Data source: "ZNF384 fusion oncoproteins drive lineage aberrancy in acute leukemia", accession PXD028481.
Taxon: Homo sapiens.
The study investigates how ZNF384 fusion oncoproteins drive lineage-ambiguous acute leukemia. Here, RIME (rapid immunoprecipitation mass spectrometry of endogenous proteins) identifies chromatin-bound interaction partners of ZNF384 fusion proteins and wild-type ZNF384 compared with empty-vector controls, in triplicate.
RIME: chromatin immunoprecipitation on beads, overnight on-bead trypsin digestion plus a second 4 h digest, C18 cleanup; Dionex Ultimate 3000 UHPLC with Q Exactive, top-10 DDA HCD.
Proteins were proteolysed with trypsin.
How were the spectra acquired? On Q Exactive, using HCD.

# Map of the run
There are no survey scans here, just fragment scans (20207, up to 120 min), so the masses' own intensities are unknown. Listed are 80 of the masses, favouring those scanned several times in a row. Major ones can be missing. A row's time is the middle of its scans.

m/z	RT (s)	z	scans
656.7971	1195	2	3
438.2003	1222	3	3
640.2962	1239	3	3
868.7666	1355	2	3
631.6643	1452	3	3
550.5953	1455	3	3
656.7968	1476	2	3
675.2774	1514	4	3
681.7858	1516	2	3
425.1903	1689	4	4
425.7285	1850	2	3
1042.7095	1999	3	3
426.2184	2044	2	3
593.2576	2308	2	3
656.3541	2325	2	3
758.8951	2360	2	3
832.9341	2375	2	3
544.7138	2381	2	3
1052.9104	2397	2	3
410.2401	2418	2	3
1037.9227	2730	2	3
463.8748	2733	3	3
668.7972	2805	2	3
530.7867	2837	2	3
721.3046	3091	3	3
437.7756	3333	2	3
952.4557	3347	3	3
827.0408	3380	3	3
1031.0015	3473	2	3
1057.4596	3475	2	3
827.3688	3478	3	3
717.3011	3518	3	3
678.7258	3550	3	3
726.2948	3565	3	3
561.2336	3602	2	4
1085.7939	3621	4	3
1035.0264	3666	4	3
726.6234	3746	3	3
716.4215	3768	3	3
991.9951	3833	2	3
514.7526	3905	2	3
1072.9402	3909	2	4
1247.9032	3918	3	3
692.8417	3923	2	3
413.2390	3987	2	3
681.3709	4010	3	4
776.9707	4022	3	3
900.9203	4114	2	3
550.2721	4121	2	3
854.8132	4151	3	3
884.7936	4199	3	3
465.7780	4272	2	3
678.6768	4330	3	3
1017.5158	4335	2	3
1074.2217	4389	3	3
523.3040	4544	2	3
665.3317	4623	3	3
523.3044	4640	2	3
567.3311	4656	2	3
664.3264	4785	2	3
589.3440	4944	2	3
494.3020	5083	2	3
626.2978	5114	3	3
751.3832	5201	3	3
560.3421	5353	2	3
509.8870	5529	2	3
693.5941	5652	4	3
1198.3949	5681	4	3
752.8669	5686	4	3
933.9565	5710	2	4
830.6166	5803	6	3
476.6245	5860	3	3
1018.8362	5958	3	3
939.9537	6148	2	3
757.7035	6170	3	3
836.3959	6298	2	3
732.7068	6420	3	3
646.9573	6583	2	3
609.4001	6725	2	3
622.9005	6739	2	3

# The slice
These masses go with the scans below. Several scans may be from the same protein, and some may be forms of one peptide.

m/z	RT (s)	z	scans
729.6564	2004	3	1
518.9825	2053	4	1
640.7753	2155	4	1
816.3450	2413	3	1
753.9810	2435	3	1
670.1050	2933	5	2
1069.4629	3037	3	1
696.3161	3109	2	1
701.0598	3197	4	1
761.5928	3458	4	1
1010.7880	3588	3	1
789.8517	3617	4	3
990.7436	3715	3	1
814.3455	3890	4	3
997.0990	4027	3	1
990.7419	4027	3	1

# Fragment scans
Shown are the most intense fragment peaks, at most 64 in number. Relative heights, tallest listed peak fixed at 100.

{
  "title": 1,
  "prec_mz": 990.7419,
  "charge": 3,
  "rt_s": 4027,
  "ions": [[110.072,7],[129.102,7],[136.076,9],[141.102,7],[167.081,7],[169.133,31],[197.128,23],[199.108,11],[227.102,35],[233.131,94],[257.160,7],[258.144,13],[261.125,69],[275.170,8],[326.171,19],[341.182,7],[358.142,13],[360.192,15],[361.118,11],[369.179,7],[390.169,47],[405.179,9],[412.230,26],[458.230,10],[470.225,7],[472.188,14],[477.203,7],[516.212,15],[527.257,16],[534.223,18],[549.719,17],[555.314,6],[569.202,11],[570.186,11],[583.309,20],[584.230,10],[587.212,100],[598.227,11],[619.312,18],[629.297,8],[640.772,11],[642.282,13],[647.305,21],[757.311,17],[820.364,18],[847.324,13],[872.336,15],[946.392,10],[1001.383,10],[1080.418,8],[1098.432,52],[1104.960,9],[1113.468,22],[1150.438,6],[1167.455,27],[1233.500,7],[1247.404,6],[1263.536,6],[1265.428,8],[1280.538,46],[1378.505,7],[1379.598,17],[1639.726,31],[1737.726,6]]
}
Best candidate: M(+15.99)LESGLPEMNDPYVLS(+79.97)PEDDDDHQK
Confidence: 99%
Other candidates: nothing close
Protein: Zinc finger protein 384 (ZNF384, Q8TF68)
Interpreted peaks: 110.072 is imm. H; 129.102 is y1-18; 136.076 is imm. Y; 197.128 is b2-64; 199.108 is int PE-28; 227.102 is int PE; 233.131 is a2; 257.160 is y2-18; 258.144 is y2-17; 261.125 is b2; 275.170 is y2; 326.171 is b3-64; 358.142 is int PEM; 360.192 is int PYV; 361.118 is int MND; 390.169 is b3; 412.230 is y3; 470.225 is b5-64; 472.188 is int PEMN; 477.203 is b4; 516.212 is b5-18; 527.257 is y4; 534.223 is b5; 549.719 is y9^2; 583.309 is b6-64; 584.230 is y10-98^2; 587.212 is int PEMND; 619.312 is a6; 629.297 is b6-18; 640.772 is y11-98^2; 642.282 is y5; 647.305 is b6; 757.311 is y6; 820.364 is y14-98^2; 872.336 is y7; 1001.383 is y8; 1080.418 is y9-18; 1098.432 is y9; 1113.468 is y19-98^2; 1167.455 is y10-98; 1233.500 is b11; 1265.428 is y10; 1280.538 is y11-98; 1378.505 is y11; 1379.598 is y12-98; 1639.726 is y14-98

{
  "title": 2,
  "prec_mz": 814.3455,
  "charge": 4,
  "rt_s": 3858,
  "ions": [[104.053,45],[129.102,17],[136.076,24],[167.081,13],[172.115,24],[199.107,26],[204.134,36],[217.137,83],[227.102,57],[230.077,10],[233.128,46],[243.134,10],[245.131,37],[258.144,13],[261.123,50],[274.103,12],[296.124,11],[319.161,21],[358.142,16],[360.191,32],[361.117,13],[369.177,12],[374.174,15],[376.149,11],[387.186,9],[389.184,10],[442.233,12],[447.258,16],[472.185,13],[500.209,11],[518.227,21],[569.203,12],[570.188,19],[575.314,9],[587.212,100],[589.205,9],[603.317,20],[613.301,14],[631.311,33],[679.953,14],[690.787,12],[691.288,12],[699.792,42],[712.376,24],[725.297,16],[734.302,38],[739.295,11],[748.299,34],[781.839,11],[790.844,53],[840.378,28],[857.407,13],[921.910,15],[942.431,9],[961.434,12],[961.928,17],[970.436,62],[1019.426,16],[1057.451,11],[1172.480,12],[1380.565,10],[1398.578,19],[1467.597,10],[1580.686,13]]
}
Best candidate: MLESGLPEMNDPYVLS(+79.97)PEDDDDHQKDGK
Confidence: 99%
Other candidates: nothing close
Protein: Zinc finger protein 384 (ZNF384, Q8TF68)
Interpreted peaks: 104.053 is imm. M; 129.102 is y1-18; 136.076 is imm. Y; 199.107 is int PE-28; 204.134 is y2; 217.137 is a2; 227.102 is int PE; 230.077 is int ND; 233.128 is int PY-28; 243.134 is int LE; 245.131 is b2; 258.144 is int SGL; 261.123 is int PY; 274.103 is int ESG; 319.161 is y3; 358.142 is int PEM; 360.191 is int PYV; 361.117 is int MND; 374.174 is b3; 376.149 is int DPY; 387.186 is int LESG; 447.258 is y4; 472.185 is int PEMN; 518.227 is b5; 575.314 is y5; 587.212 is int PEMND; 603.317 is a6; 613.301 is b6-18; 631.311 is b6; 679.953 is y17^3; 690.787 is y12-18^2; 691.288 is y12-18^2 13C; 699.792 is y12^2; 712.376 is y6; 734.302 is y13-98^2; 790.844 is y14-98^2; 840.378 is y15-98^2; 857.407 is b8; 921.910 is y16-98^2; 942.431 is y8; 970.436 is b9-18; 1019.426 is y17^2; 1057.451 is y9; 1172.480 is y10; 1380.565 is y12-18; 1398.578 is y12; 1467.597 is y13-98; 1580.686 is y14-98

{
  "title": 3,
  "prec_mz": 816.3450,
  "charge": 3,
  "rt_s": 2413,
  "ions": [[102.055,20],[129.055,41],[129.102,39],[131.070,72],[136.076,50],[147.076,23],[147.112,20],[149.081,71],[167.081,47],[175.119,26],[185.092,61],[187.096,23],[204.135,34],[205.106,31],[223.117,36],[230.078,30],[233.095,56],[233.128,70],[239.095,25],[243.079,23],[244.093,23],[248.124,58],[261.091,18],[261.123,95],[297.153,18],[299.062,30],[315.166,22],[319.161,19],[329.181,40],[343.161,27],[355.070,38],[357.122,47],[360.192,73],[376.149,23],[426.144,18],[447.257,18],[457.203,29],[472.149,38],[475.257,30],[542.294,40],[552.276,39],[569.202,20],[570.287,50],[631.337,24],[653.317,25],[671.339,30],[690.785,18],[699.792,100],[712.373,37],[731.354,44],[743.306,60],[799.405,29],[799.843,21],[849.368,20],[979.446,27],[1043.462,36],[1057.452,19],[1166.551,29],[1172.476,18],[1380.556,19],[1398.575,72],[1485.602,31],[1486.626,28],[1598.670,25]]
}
Compared with scan 2, this peptide measures about 807.34 Da lighter. Shared peaks include that scan's y2, y3, y4, y6, y9, y10, y12 and y12^2.
Best candidate: EMNDPYVLSPEDDDDHQKDGK
Confidence: 99%
Other candidates: nothing close
Protein: Zinc finger protein 384 (ZNF384, Q8TF68)
Interpreted peaks: 102.055 is a1; 129.102 is y1-18; 136.076 is imm. Y; 147.112 is y1; 204.135 is y2; 233.095 is a2; 243.079 is b2-18; 261.091 is b2; 319.161 is y3; 357.122 is b3-18; 360.192 is int PYV; 376.149 is int DPY; 447.257 is y4; 472.149 is b4-18; 569.202 is b5-18; 690.785 is y12-18^2; 699.792 is y12^2; 712.373 is y6; 743.306 is y13^2; 799.843 is y14^2; 979.446 is y17^2; 1057.452 is y9; 1172.476 is y10; 1380.556 is y12-18; 1398.575 is y12; 1485.602 is y13; 1598.670 is y14

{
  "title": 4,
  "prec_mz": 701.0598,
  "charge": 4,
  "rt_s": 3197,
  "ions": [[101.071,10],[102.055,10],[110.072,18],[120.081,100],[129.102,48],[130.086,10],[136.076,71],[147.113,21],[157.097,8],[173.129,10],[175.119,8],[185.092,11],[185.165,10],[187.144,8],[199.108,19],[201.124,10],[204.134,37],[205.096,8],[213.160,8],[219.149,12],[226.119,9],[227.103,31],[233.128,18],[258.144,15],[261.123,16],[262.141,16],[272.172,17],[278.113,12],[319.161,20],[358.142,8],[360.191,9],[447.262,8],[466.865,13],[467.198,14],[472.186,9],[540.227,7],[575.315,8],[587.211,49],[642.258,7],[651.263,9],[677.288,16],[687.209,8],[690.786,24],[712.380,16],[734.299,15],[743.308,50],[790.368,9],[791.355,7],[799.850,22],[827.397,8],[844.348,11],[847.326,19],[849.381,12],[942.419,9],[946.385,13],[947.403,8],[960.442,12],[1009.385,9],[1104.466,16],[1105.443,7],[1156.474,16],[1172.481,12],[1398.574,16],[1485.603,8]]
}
Relative to scan 3, the neutral mass is about 354.20 Da heavier. Shared peaks include scan 3's y3, y4, y6, y10, y12, y13, y13^2 and y14^2.
Best candidate: SGLPEMNDPYVLSPEDDDDHQKDGK
Confidence: 99%
Other candidates: nothing close
Protein: Zinc finger protein 384 (ZNF384, Q8TF68)
Interpreted peaks: 101.071 is imm. Q; 102.055 is imm. E; 110.072 is imm. H; 129.102 is y1-18; 130.086 is y1-17; 136.076 is imm. Y; 147.113 is y1; 157.097 is int SP-28; 173.129 is int LS-28; 185.092 is int SP; 185.165 is int VL-28; 199.108 is int PE-28; 201.124 is int LS; 204.134 is y2; 213.160 is int VL; 227.103 is int PE; 233.128 is int PY-28; 258.144 is b3; 261.123 is int PY; 319.161 is y3; 358.142 is int PEM; 360.191 is int PYV; 447.262 is y4; 466.865 is y12^3; 467.198 is y12^3 13C; 472.186 is int PEMN; 575.315 is y5; 587.211 is int PEMND; 642.258 is y11-18^2; 651.263 is y11^2; 687.209 is int PEDDDD; 690.786 is y12-18^2; 712.380 is y6; 734.299 is y13-18^2; 743.308 is y13^2; 799.850 is y14^2; 827.397 is y7; 844.348 is b8; 849.381 is y15^2; 942.419 is y8; 1104.466 is b10; 1105.443 is b20-17^2; 1172.481 is y10; 1398.574 is y12; 1485.603 is y13

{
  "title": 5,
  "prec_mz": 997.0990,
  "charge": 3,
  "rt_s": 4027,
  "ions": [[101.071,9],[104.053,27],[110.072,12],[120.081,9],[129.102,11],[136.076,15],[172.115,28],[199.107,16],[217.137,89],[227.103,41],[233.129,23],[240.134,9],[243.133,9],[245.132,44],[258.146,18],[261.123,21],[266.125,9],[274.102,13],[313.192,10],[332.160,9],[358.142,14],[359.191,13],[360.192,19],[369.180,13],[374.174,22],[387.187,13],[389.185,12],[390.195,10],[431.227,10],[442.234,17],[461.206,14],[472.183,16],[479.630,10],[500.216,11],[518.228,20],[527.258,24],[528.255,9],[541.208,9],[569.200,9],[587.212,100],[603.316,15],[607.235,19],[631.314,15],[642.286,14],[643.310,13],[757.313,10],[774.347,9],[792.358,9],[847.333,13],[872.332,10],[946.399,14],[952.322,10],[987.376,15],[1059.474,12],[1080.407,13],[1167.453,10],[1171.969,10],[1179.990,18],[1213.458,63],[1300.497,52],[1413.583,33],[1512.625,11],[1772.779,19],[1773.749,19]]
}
Against scan 2, this peptide measures about 265.08 Da lighter. Recurring here: that scan's b2, b3, b5 and b6.
Best candidate: MLESGLPEMNDPYVLSPEDDDDHQKD
Confidence: 99%
Other candidates: nothing close
Protein: Zinc finger protein 384 (ZNF384, Q8TF68)
Interpreted peaks: 101.071 is imm. Q; 104.053 is imm. M; 110.072 is imm. H; 136.076 is imm. Y; 199.107 is int PE-28; 217.137 is a2; 227.103 is int PE; 233.129 is int PY-28; 240.134 is int SGL-18; 243.133 is int LE; 245.132 is b2; 258.146 is int SGL; 261.123 is int PY; 266.125 is int HQ; 274.102 is int ESG; 358.142 is int PEM; 360.192 is int PYV; 374.174 is b3; 387.187 is int LESG; 390.195 is y3; 461.206 is b4; 500.216 is b5-18; 518.228 is b5; 527.258 is y4; 587.212 is int PEMND; 603.316 is a6; 607.235 is y10^2; 631.314 is b6; 642.286 is y5; 757.313 is y6; 872.332 is y7; 987.376 is y8; 1179.990 is y20^2; 1213.458 is y10; 1300.497 is y11; 1413.583 is y12; 1512.625 is y13; 1772.779 is y15

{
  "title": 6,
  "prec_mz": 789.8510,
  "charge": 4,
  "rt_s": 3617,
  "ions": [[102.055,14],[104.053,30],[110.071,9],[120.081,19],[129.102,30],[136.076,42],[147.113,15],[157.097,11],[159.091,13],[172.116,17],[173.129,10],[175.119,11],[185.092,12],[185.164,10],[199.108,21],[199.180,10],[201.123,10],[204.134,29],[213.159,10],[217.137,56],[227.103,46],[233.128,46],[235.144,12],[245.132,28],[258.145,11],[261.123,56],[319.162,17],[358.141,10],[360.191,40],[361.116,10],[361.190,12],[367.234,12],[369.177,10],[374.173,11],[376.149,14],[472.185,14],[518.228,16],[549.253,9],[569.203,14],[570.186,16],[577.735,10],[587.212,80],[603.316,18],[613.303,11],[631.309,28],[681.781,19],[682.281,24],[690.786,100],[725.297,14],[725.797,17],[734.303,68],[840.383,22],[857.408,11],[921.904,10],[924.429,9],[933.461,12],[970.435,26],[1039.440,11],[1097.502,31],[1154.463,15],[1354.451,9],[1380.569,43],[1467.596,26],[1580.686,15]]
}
Best candidate: MLESGLPEMNDPYVLSPEDDDD(-18.01)HQKDGK
Confidence: 35%
Other candidates: MLESGLPEMNDPYVLSPEDDD(-18.01)DHQKDGK, 35%; MLESGLPEMNDPYVLSPEDD(-18.01)DDHQKDGK, 10%
The fragments leave the site open.
Protein: Zinc finger protein 384 (ZNF384, Q8TF68), if the peptide is right
Interpreted peaks (best match): 102.055 is imm. E; 104.053 is imm. M; 110.071 is imm. H; 129.102 is y1-18; 136.076 is imm. Y; 147.113 is y1; 157.097 is int SP-28; 173.129 is int LS-28; 185.092 is int SP; 185.164 is int VL-28; 199.108 is int PE-28; 201.123 is int LS; 204.134 is y2; 213.159 is int VL; 217.137 is a2; 227.103 is int PE; 233.128 is int PY-28; 245.132 is b2; 258.145 is int SGL; 261.123 is int PY; 319.162 is y3; 358.141 is int PEM; 360.191 is int PYV; 361.116 is int MND; 374.173 is b3; 376.149 is int DPY; 472.185 is int PEMN; 518.228 is b5; 577.735 is y10^2; 587.212 is int PEMND; 603.316 is a6; 613.303 is b6-18; 631.309 is b6; 681.781 is y12-18^2; 682.281 is y12-17^2; 690.786 is y12^2; 725.297 is y13-18^2; 725.797 is y13-17^2; 734.303 is y13^2; 840.383 is y15^2; 857.408 is b8; 921.904 is y16^2; 924.429 is y8; 970.435 is y17^2; 1039.440 is y9; 1154.463 is y10; 1380.569 is y12; 1467.596 is y13; 1580.686 is y14

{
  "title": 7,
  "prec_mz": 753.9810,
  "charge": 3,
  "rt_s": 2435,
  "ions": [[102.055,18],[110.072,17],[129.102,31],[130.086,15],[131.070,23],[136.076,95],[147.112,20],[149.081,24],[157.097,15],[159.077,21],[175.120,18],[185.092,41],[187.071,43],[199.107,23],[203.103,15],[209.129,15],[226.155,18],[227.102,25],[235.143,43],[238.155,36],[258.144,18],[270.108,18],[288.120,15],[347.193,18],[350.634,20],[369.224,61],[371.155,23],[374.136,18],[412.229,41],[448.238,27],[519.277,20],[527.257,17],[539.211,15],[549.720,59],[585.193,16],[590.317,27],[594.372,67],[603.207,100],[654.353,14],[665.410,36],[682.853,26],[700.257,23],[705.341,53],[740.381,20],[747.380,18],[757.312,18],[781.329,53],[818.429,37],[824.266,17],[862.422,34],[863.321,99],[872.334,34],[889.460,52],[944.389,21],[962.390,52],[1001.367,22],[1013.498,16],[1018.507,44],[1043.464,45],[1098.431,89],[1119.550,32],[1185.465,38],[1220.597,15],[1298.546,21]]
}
Compared with scan 1, this peptide measures about 710.28 Da lighter. Recurring here: scan 1's y3, y4, y6, y7, y9 and y9^2.
Best candidate: PEM(+15.99)NDPYVLSPEDDDDHQK
Confidence: 99%
Other candidates: nothing close
Protein: Zinc finger protein 384 (ZNF384, Q8TF68)
Interpreted peaks: 102.055 is imm. E; 110.072 is imm. H; 129.102 is y1-18; 130.086 is y1-17; 136.076 is imm. Y; 147.112 is y1; 157.097 is int SP-28; 185.092 is int SP; 199.107 is a2; 227.102 is b2; 258.144 is y2-17; 374.136 is b3; 412.229 is y3; 527.257 is y4; 539.211 is b5-64; 549.720 is y9^2; 585.193 is b5-18; 603.207 is b5; 700.257 is b6; 757.312 is y6; 863.321 is b7; 872.334 is y7; 944.389 is b8-18; 962.390 is b8; 1098.431 is y9; 1185.465 is y10; 1298.546 is y11

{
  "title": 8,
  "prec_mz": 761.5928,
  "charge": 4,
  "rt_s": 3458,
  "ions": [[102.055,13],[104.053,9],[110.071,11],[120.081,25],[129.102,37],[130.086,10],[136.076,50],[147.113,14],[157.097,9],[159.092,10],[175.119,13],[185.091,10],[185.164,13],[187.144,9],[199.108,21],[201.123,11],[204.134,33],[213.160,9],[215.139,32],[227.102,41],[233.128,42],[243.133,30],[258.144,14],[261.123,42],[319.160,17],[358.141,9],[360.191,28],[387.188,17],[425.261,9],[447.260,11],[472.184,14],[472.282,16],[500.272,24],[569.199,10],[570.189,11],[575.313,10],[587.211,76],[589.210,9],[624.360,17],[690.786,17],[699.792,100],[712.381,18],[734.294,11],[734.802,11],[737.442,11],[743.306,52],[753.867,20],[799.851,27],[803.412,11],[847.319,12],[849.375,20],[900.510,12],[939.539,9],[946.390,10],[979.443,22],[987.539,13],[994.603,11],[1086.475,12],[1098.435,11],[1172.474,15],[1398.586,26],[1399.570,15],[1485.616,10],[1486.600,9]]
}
Compared with scan 4, the neutral mass is about 242.13 Da heavier. Recurring here: scan 4's y5, y6, y10, y12, y13, y13^2, y14^2 and y15^2. Shifted by that mass: scan 4's b3 to 500.272 (b5 here), b8 to 1086.475 (b10 here).
Best candidate: LESGLPEMNDPYVLSPEDDDDHQKDGK
Confidence: 99%
Other candidates: nothing close
Protein: Zinc finger protein 384 (ZNF384, Q8TF68)
Interpreted peaks: 102.055 is imm. E; 104.053 is imm. M; 110.071 is imm. H; 129.102 is y1-18; 130.086 is y1-17; 136.076 is imm. Y; 147.113 is y1; 157.097 is int SP-28; 185.091 is int SP; 185.164 is int VL-28; 199.108 is int PE-28; 201.123 is int LS; 204.134 is y2; 213.160 is int VL; 215.139 is a2; 227.102 is int PE; 233.128 is int PY-28; 243.133 is b2; 258.144 is int SGL; 261.123 is int PY; 319.160 is y3; 358.141 is int PEM; 360.191 is int PYV; 387.188 is b4; 447.260 is y4; 472.184 is int PEMN; 500.272 is b5; 575.313 is y5; 587.211 is int PEMND; 690.786 is y12-18^2; 699.792 is y12^2; 712.381 is y6; 734.294 is y13-18^2; 734.802 is y13-17^2; 743.306 is y13^2; 799.851 is y14^2; 849.375 is y15^2; 979.443 is y17^2; 1086.475 is b10; 1172.474 is y10; 1398.586 is y12; 1485.616 is y13

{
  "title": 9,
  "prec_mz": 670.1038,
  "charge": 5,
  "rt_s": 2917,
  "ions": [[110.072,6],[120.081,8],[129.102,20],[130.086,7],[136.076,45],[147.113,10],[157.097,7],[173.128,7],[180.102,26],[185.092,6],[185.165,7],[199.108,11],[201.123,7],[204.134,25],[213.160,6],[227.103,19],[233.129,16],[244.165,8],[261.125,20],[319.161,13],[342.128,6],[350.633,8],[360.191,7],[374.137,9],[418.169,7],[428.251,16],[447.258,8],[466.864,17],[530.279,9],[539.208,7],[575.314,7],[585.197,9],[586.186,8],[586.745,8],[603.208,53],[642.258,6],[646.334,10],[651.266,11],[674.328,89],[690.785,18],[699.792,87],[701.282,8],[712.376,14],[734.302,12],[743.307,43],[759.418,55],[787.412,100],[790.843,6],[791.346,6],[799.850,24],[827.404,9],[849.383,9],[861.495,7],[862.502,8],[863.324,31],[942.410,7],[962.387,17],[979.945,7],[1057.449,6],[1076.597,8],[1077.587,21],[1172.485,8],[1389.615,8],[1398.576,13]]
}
Relative to scan 8, the neutral mass is about 303.14 Da heavier. Shared peaks include scan 8's y5, y6, y10, y12, y12^2, y13^2, y14^2 and y15^2. Moved by the same mass: that scan's b10 to 1389.615 (b12 here).
Best candidate: RMLESGLPEM(+15.99)NDPYVLSPEDDDDHQKDGK
Confidence: 99%
Other candidates: nothing close
Protein: Zinc finger protein 384 (ZNF384, Q8TF68)
Interpreted peaks: 110.072 is imm. H; 129.102 is y1-18; 130.086 is y1-17; 136.076 is imm. Y; 147.113 is y1; 157.097 is int SP-28; 173.128 is int LS-28; 185.092 is int SP; 185.165 is int VL-28; 199.108 is int PE-28; 201.123 is int LS; 204.134 is y2; 213.160 is int VL; 227.103 is int PE; 233.129 is int PY-28; 261.125 is int PY; 319.161 is y3; 342.128 is int PED; 360.191 is int PYV; 374.137 is int PEM(+15.99); 447.258 is y4; 466.864 is y12^3; 530.279 is b4; 575.314 is y5; 586.745 is y10^2; 603.208 is int PEM(+15.99)ND; 642.258 is y11-18^2; 646.334 is a6; 651.266 is y11^2; 674.328 is b6; 690.785 is y12-18^2; 699.792 is y12^2; 712.376 is y6; 734.302 is y13-18^2; 743.307 is y13^2; 759.418 is a7; 787.412 is b7; 790.843 is y14-18^2; 791.346 is y14-18^2 13C; 799.850 is y14^2; 827.404 is y7; 849.383 is y15^2; 1057.449 is y9; 1172.485 is y10; 1389.615 is b12; 1398.576 is y12

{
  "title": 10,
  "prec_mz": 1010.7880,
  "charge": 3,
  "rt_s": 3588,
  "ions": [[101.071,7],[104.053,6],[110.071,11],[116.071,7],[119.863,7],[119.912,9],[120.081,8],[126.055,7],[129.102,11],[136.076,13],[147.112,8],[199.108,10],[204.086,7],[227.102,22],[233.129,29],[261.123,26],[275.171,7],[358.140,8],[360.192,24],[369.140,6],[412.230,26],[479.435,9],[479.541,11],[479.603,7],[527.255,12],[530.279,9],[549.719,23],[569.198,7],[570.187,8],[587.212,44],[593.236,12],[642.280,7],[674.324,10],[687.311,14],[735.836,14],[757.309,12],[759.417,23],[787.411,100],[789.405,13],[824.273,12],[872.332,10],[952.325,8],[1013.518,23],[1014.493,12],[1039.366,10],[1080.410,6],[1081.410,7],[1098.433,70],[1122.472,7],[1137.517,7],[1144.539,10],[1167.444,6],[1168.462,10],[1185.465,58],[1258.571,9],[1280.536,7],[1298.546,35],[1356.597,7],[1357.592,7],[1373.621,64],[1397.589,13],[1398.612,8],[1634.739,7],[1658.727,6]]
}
Against scan 9, this peptide measures about 316.14 Da lighter. Shared peaks include scan 9's b4, b6, b7 and y1.
Best candidate: RMLESGLPEMNDPYVLSPEDDDDHQK
Confidence: 99%
Other candidates: nothing close
Protein: Zinc finger protein 384 (ZNF384, Q8TF68)
Interpreted peaks: 101.071 is imm. Q; 104.053 is imm. M; 110.071 is imm. H; 129.102 is y1-18; 136.076 is imm. Y; 147.112 is y1; 199.108 is int PE-28; 227.102 is int PE; 233.129 is int PY-28; 261.123 is int PY; 275.171 is y2; 358.140 is int PEM; 360.192 is int PYV; 412.230 is y3; 527.255 is y4; 530.279 is b4; 549.719 is y9^2; 587.212 is int PEMND; 593.236 is y10^2; 642.280 is y5; 674.324 is b6; 687.311 is b12^2; 735.836 is b13^2; 757.309 is y6; 759.417 is a7; 787.411 is b7; 872.332 is y7; 1013.518 is b9; 1080.410 is y9-18; 1081.410 is y9-17; 1098.433 is y9; 1122.472 is y19^2; 1137.517 is b20^2; 1144.539 is b10; 1167.444 is y10-18; 1185.465 is y10; 1280.536 is y11-18; 1298.546 is y11; 1356.597 is b12-17; 1357.592 is b12-17 13C; 1373.621 is b12

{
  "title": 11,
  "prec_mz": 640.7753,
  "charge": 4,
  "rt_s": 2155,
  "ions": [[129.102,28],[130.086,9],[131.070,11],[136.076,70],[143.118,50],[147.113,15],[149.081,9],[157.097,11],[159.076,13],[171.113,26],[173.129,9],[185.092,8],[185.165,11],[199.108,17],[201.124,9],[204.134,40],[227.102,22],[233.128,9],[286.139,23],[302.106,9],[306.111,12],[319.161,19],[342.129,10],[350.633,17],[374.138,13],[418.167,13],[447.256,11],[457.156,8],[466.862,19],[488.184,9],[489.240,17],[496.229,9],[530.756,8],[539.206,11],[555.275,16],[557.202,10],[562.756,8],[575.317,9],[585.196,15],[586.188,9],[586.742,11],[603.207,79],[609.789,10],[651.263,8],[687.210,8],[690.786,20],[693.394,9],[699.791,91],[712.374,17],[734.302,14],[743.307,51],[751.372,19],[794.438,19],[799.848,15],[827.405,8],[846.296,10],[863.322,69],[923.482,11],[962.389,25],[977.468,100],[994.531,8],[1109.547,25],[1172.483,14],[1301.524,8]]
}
Against scan 7, the neutral mass is about 300.15 Da heavier. Shared peaks include that scan's b2, b3, b5, b7, b8 and y1. Shifted by that mass, divided by the ion's charge: scan 7's y3 to 712.374 (y6 here), y4 to 827.405 (y7 here), y7 to 1172.483 (y10 here), y9^2 to 699.791 (y12^2 here).
Best candidate: PEM(+15.99)NDPYVLSPEDDDDHQKDGK
Confidence: 99%
Other candidates: nothing close
Protein: Zinc finger protein 384 (ZNF384, Q8TF68)
Interpreted peaks: 129.102 is y1-18; 130.086 is y1-17; 136.076 is imm. Y; 147.113 is y1; 157.097 is int SP-28; 173.129 is int LS-28; 185.092 is int SP; 199.108 is a2; 201.124 is int LS; 204.134 is y2; 227.102 is b2; 319.161 is y3; 342.129 is int PED; 374.138 is b3; 447.256 is y4; 457.156 is int PEDD; 466.862 is y12^3; 488.184 is b4; 539.206 is b5-64; 575.317 is y5; 585.196 is b5-18; 586.188 is b5-17; 586.742 is y10^2; 603.207 is b5; 651.263 is y11^2; 687.210 is int PEDDDD; 690.786 is y12-18^2; 699.791 is y12^2; 712.374 is y6; 734.302 is y13-18^2; 743.307 is y13^2; 799.848 is y14^2; 827.405 is y7; 846.296 is b7-17; 863.322 is b7; 962.389 is b8; 1172.483 is y10; 1301.524 is y11

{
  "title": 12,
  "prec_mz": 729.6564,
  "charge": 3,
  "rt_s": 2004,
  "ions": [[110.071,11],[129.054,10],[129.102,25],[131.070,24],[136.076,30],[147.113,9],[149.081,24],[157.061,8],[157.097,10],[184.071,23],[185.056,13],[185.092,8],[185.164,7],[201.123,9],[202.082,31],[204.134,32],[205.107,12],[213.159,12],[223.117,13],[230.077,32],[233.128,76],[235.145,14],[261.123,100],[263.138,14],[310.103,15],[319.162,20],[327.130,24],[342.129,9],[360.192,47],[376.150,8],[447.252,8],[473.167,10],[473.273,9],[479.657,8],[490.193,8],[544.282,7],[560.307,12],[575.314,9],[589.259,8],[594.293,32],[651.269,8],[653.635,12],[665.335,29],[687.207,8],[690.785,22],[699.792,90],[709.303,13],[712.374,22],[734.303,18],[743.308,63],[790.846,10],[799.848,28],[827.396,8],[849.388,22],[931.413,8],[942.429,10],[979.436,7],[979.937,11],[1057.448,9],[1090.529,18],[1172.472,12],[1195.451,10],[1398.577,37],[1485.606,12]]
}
Compared with scan 3, the neutral mass is about 260.07 Da lighter. Shared peaks include scan 3's y9, y10, y12, y12^2, y13, y13^2, y14^2 and y17^2.
Best candidate: NDPYVLSPEDDDDHQKDGK
Confidence: 99%
Other candidates: nothing close
Protein: Zinc finger protein 384 (ZNF384, Q8TF68)
Interpreted peaks: 110.071 is imm. H; 129.102 is y1-18; 136.076 is imm. Y; 147.113 is y1; 157.097 is int SP-28; 185.092 is int SP; 185.164 is int VL-28; 201.123 is int LS; 202.082 is a2; 204.134 is y2; 213.159 is int VL; 230.077 is b2; 233.128 is int PY-28; 235.145 is int YV-28; 261.123 is int PY; 263.138 is int YV; 310.103 is b3-17; 319.162 is y3; 327.130 is b3; 342.129 is int PED; 360.192 is int PYV; 376.150 is int DPY; 447.252 is y4; 473.167 is b4-17; 473.273 is int PYVL; 490.193 is b4; 560.307 is int PYVLS; 575.314 is y5; 589.259 is b5; 651.269 is y11^2; 687.207 is int PEDDDD; 690.785 is y12-18^2; 699.792 is y12^2; 712.374 is y6; 734.303 is y13-18^2; 743.308 is y13^2; 790.846 is y14-18^2; 799.848 is y14^2; 827.396 is y7; 849.388 is y15^2; 942.429 is y8; 979.436 is y17^2; 979.937 is y17^2 13C; 1057.448 is y9; 1172.472 is y10; 1398.577 is y12; 1485.606 is y13

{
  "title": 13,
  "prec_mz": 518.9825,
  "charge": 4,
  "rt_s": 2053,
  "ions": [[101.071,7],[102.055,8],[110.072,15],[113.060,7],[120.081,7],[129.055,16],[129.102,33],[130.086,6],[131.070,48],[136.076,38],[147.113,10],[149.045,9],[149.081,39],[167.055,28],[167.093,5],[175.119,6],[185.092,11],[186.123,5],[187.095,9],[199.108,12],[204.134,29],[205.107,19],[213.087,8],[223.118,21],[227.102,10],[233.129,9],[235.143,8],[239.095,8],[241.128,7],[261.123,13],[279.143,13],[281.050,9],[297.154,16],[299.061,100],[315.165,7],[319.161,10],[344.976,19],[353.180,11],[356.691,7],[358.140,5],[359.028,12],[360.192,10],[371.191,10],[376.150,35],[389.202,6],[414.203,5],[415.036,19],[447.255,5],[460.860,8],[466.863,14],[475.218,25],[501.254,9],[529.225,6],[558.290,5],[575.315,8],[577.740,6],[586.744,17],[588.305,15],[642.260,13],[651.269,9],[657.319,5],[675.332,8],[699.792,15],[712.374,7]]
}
Compared with scan 12, the neutral mass is about 114.05 Da lighter. The peaks in common include scan 12's y1, y2, y3, y4, y5, y6, y11^2 and y12^2. Moved by the same mass: scan 12's b3 to 213.087 (b2 here), b4 to 376.150 (b3 here), b5 to 475.218 (b4 here).
Best candidate: DPYVLSPEDDDDHQKDGK
Confidence: 99%
Other candidates: nothing close
Protein: Zinc finger protein 384 (ZNF384, Q8TF68)
Interpreted peaks: 101.071 is imm. Q; 102.055 is imm. E; 110.072 is imm. H; 129.102 is y1-18; 130.086 is y1-17; 136.076 is imm. Y; 147.113 is y1; 185.092 is a2; 186.123 is y2-18; 204.134 is y2; 213.087 is b2; 319.161 is y3; 356.691 is y6^2; 358.140 is b3-18; 360.192 is int PYV; 376.150 is b3; 414.203 is y7^2; 447.255 is y4; 466.863 is y12^3; 475.218 is b4; 558.290 is y5-17; 575.315 is y5; 577.740 is y10-18^2; 586.744 is y10^2; 588.305 is b5; 642.260 is y11-18^2; 651.269 is y11^2; 657.319 is b6-18; 675.332 is b6; 699.792 is y12^2; 712.374 is y6

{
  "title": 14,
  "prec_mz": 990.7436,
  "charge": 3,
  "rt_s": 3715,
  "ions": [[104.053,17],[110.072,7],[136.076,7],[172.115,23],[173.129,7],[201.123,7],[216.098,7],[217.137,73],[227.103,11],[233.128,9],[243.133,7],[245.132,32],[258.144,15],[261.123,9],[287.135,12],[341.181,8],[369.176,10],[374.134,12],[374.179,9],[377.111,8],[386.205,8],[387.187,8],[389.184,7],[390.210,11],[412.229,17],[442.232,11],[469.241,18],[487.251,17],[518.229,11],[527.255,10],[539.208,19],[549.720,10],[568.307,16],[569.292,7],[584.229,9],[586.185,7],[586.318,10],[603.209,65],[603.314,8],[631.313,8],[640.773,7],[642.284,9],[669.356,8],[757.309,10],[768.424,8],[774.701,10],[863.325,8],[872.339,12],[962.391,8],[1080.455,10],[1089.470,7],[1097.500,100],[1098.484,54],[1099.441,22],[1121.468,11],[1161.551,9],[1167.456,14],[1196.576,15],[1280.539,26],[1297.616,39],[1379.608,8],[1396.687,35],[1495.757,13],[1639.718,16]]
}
Same precursor as scan 1, but 5 min earlier. A modification may sit on another residue here, which would move the fragments between the two sites. Shared peaks include scan 1's y3, y4, y5, y6, y7 and y9^2.
Best candidate: MLESGLPEM(+15.99)NDPYVLS(+79.97)PEDDDDHQK
Confidence: 95%
Other candidates: nothing close
Protein: Zinc finger protein 384 (ZNF384, Q8TF68)
Interpreted peaks: 104.053 is imm. M; 110.072 is imm. H; 136.076 is imm. Y; 217.137 is a2; 245.132 is b2; 258.144 is y2-17; 374.179 is b3; 377.111 is int M(+15.99)ND; 387.187 is int LESG; 412.229 is y3; 518.229 is b5; 527.255 is y4; 549.720 is y9^2; 584.229 is y10-98^2; 603.209 is int PEM(+15.99)ND; 603.314 is a6; 631.313 is b6; 640.773 is y11-98^2; 642.284 is y5; 757.309 is y6; 872.339 is y7; 1121.468 is y19-98^2; 1167.456 is y10-98; 1280.539 is y11-98; 1379.608 is y12-98; 1639.718 is y14-98

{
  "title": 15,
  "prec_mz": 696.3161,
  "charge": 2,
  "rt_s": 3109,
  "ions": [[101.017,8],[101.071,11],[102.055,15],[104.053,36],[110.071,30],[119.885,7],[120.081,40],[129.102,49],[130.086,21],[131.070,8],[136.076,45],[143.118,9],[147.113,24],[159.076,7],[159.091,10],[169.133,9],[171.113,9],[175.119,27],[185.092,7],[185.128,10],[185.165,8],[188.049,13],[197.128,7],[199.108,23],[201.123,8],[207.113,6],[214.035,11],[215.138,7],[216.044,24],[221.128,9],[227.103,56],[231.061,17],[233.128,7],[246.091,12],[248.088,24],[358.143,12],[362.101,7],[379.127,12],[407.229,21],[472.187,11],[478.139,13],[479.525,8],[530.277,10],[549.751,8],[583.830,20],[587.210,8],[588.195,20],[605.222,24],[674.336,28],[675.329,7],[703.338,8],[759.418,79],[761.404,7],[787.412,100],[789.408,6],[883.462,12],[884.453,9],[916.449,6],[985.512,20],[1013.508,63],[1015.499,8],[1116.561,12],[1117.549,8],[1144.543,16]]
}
Relative to scan 10, this peptide measures about 1638.72 Da lighter. Shared peaks include that scan's b4, b6, b7, b9 and b10.
Best candidate: RMLESGLPEMND
Confidence: 99%
Other candidates: nothing close
Protein: Zinc finger protein 384 (ZNF384, Q8TF68)
Interpreted peaks: 102.055 is imm. E; 104.053 is imm. M; 231.061 is y2-17; 248.088 is y2; 358.143 is int PEM; 362.101 is y3-17; 379.127 is y3; 472.187 is int PEMN; 530.277 is b4; 587.210 is y5-18; 588.195 is y5-17; 605.222 is y5; 674.336 is b6; 759.418 is a7; 787.412 is b7; 884.453 is b8; 985.512 is a9; 1013.508 is b9; 1144.543 is b10

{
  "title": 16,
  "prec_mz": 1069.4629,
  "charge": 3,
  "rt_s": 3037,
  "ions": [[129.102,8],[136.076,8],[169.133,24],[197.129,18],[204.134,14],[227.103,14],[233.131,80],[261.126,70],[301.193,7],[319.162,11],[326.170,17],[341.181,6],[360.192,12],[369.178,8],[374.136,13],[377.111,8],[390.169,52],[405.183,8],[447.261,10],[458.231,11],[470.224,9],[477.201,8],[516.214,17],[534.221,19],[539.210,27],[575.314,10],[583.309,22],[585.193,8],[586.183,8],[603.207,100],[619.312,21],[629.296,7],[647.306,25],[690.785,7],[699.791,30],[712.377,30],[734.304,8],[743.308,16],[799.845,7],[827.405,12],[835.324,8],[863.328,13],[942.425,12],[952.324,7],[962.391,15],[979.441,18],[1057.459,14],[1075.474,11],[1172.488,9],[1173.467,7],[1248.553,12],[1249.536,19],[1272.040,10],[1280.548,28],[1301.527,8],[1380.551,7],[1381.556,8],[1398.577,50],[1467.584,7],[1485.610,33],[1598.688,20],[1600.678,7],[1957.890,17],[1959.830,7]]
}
Against scan 9, this peptide measures about 140.12 Da lighter. Recurring here: scan 9's y6, y7, y9, y10, y12, y12^2, y13^2 and y14^2. Shifted by that mass: that scan's b4 to 390.169 (b3 here), b6 to 534.221 (b5 here), b7 to 647.306 (b6 here).
Best candidate: M(+15.99)LESGLPEM(+15.99)NDPYVLSPEDDDDHQKDGK
Confidence: 99%
Other candidates: nothing close
Protein: Zinc finger protein 384 (ZNF384, Q8TF68)
Interpreted peaks: 129.102 is y1-18; 136.076 is imm. Y; 197.129 is b2-64; 204.134 is y2; 227.103 is int PE; 233.131 is a2; 261.126 is b2; 319.162 is y3; 326.170 is b3-64; 360.192 is int PYV; 374.136 is int PEM(+15.99); 377.111 is int M(+15.99)ND; 390.169 is b3; 447.261 is y4; 470.224 is b5-64; 477.201 is b4; 516.214 is b5-18; 534.221 is b5; 575.314 is y5; 583.309 is b6-64; 603.207 is int PEM(+15.99)ND; 619.312 is a6; 629.296 is b6-18; 647.306 is b6; 690.785 is y12-18^2; 699.791 is y12^2; 712.377 is y6; 734.304 is y13-18^2; 743.308 is y13^2; 799.845 is y14^2; 827.405 is y7; 942.425 is y8; 979.441 is y17^2; 1057.459 is y9; 1172.488 is y10; 1272.040 is y22-17^2; 1280.548 is y22^2; 1301.527 is y11; 1380.551 is b24^2; 1381.556 is y12-17; 1398.577 is y12; 1467.584 is y13-18; 1485.610 is y13; 1598.688 is y14; 1957.890 is y17

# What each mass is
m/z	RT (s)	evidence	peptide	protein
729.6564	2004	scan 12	NDPYVLSPEDDDDHQKDGK	ZNF384
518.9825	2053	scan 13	DPYVLSPEDDDDHQKDGK	ZNF384
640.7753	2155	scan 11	PEM(+15.99)NDPYVLSPEDDDDHQKDGK	ZNF384
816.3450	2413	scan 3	EMNDPYVLSPEDDDDHQKDGK	ZNF384
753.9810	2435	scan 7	PEM(+15.99)NDPYVLSPEDDDDHQK	ZNF384
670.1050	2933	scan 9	RMLESGLPEM(+15.99)NDPYVLSPEDDDDHQKDGK	ZNF384
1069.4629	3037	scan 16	M(+15.99)LESGLPEM(+15.99)NDPYVLSPEDDDDHQKDGK	ZNF384
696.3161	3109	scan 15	RMLESGLPEMND	ZNF384
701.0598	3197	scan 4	SGLPEMNDPYVLSPEDDDDHQKDGK	ZNF384
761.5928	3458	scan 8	LESGLPEMNDPYVLSPEDDDDHQKDGK	ZNF384
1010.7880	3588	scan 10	RMLESGLPEMNDPYVLSPEDDDDHQK	ZNF384
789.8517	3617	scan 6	MLESGLPEMNDPYVLSPEDDDD(-18.01)HQKDGK (only a guess)	ZNF384, if the peptide is right
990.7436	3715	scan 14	MLESGLPEM(+15.99)NDPYVLS(+79.97)PEDDDDHQK	ZNF384
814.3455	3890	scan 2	MLESGLPEMNDPYVLS(+79.97)PEDDDDHQKDGK	ZNF384
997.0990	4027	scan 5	MLESGLPEMNDPYVLSPEDDDDHQKD	ZNF384
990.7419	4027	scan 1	M(+15.99)LESGLPEMNDPYVLS(+79.97)PEDDDDHQK	ZNF384

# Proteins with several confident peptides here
- Scans 1, 2, 3, 4, 5, 7, 8, 9, 10, 11, 12, 13, 14, 15 and 16: 13 peptides of Zinc finger protein 384 (ZNF384, Q8TF68). These scans cover residues 198-226 of its 577 residues. Scan 6 may belong here too.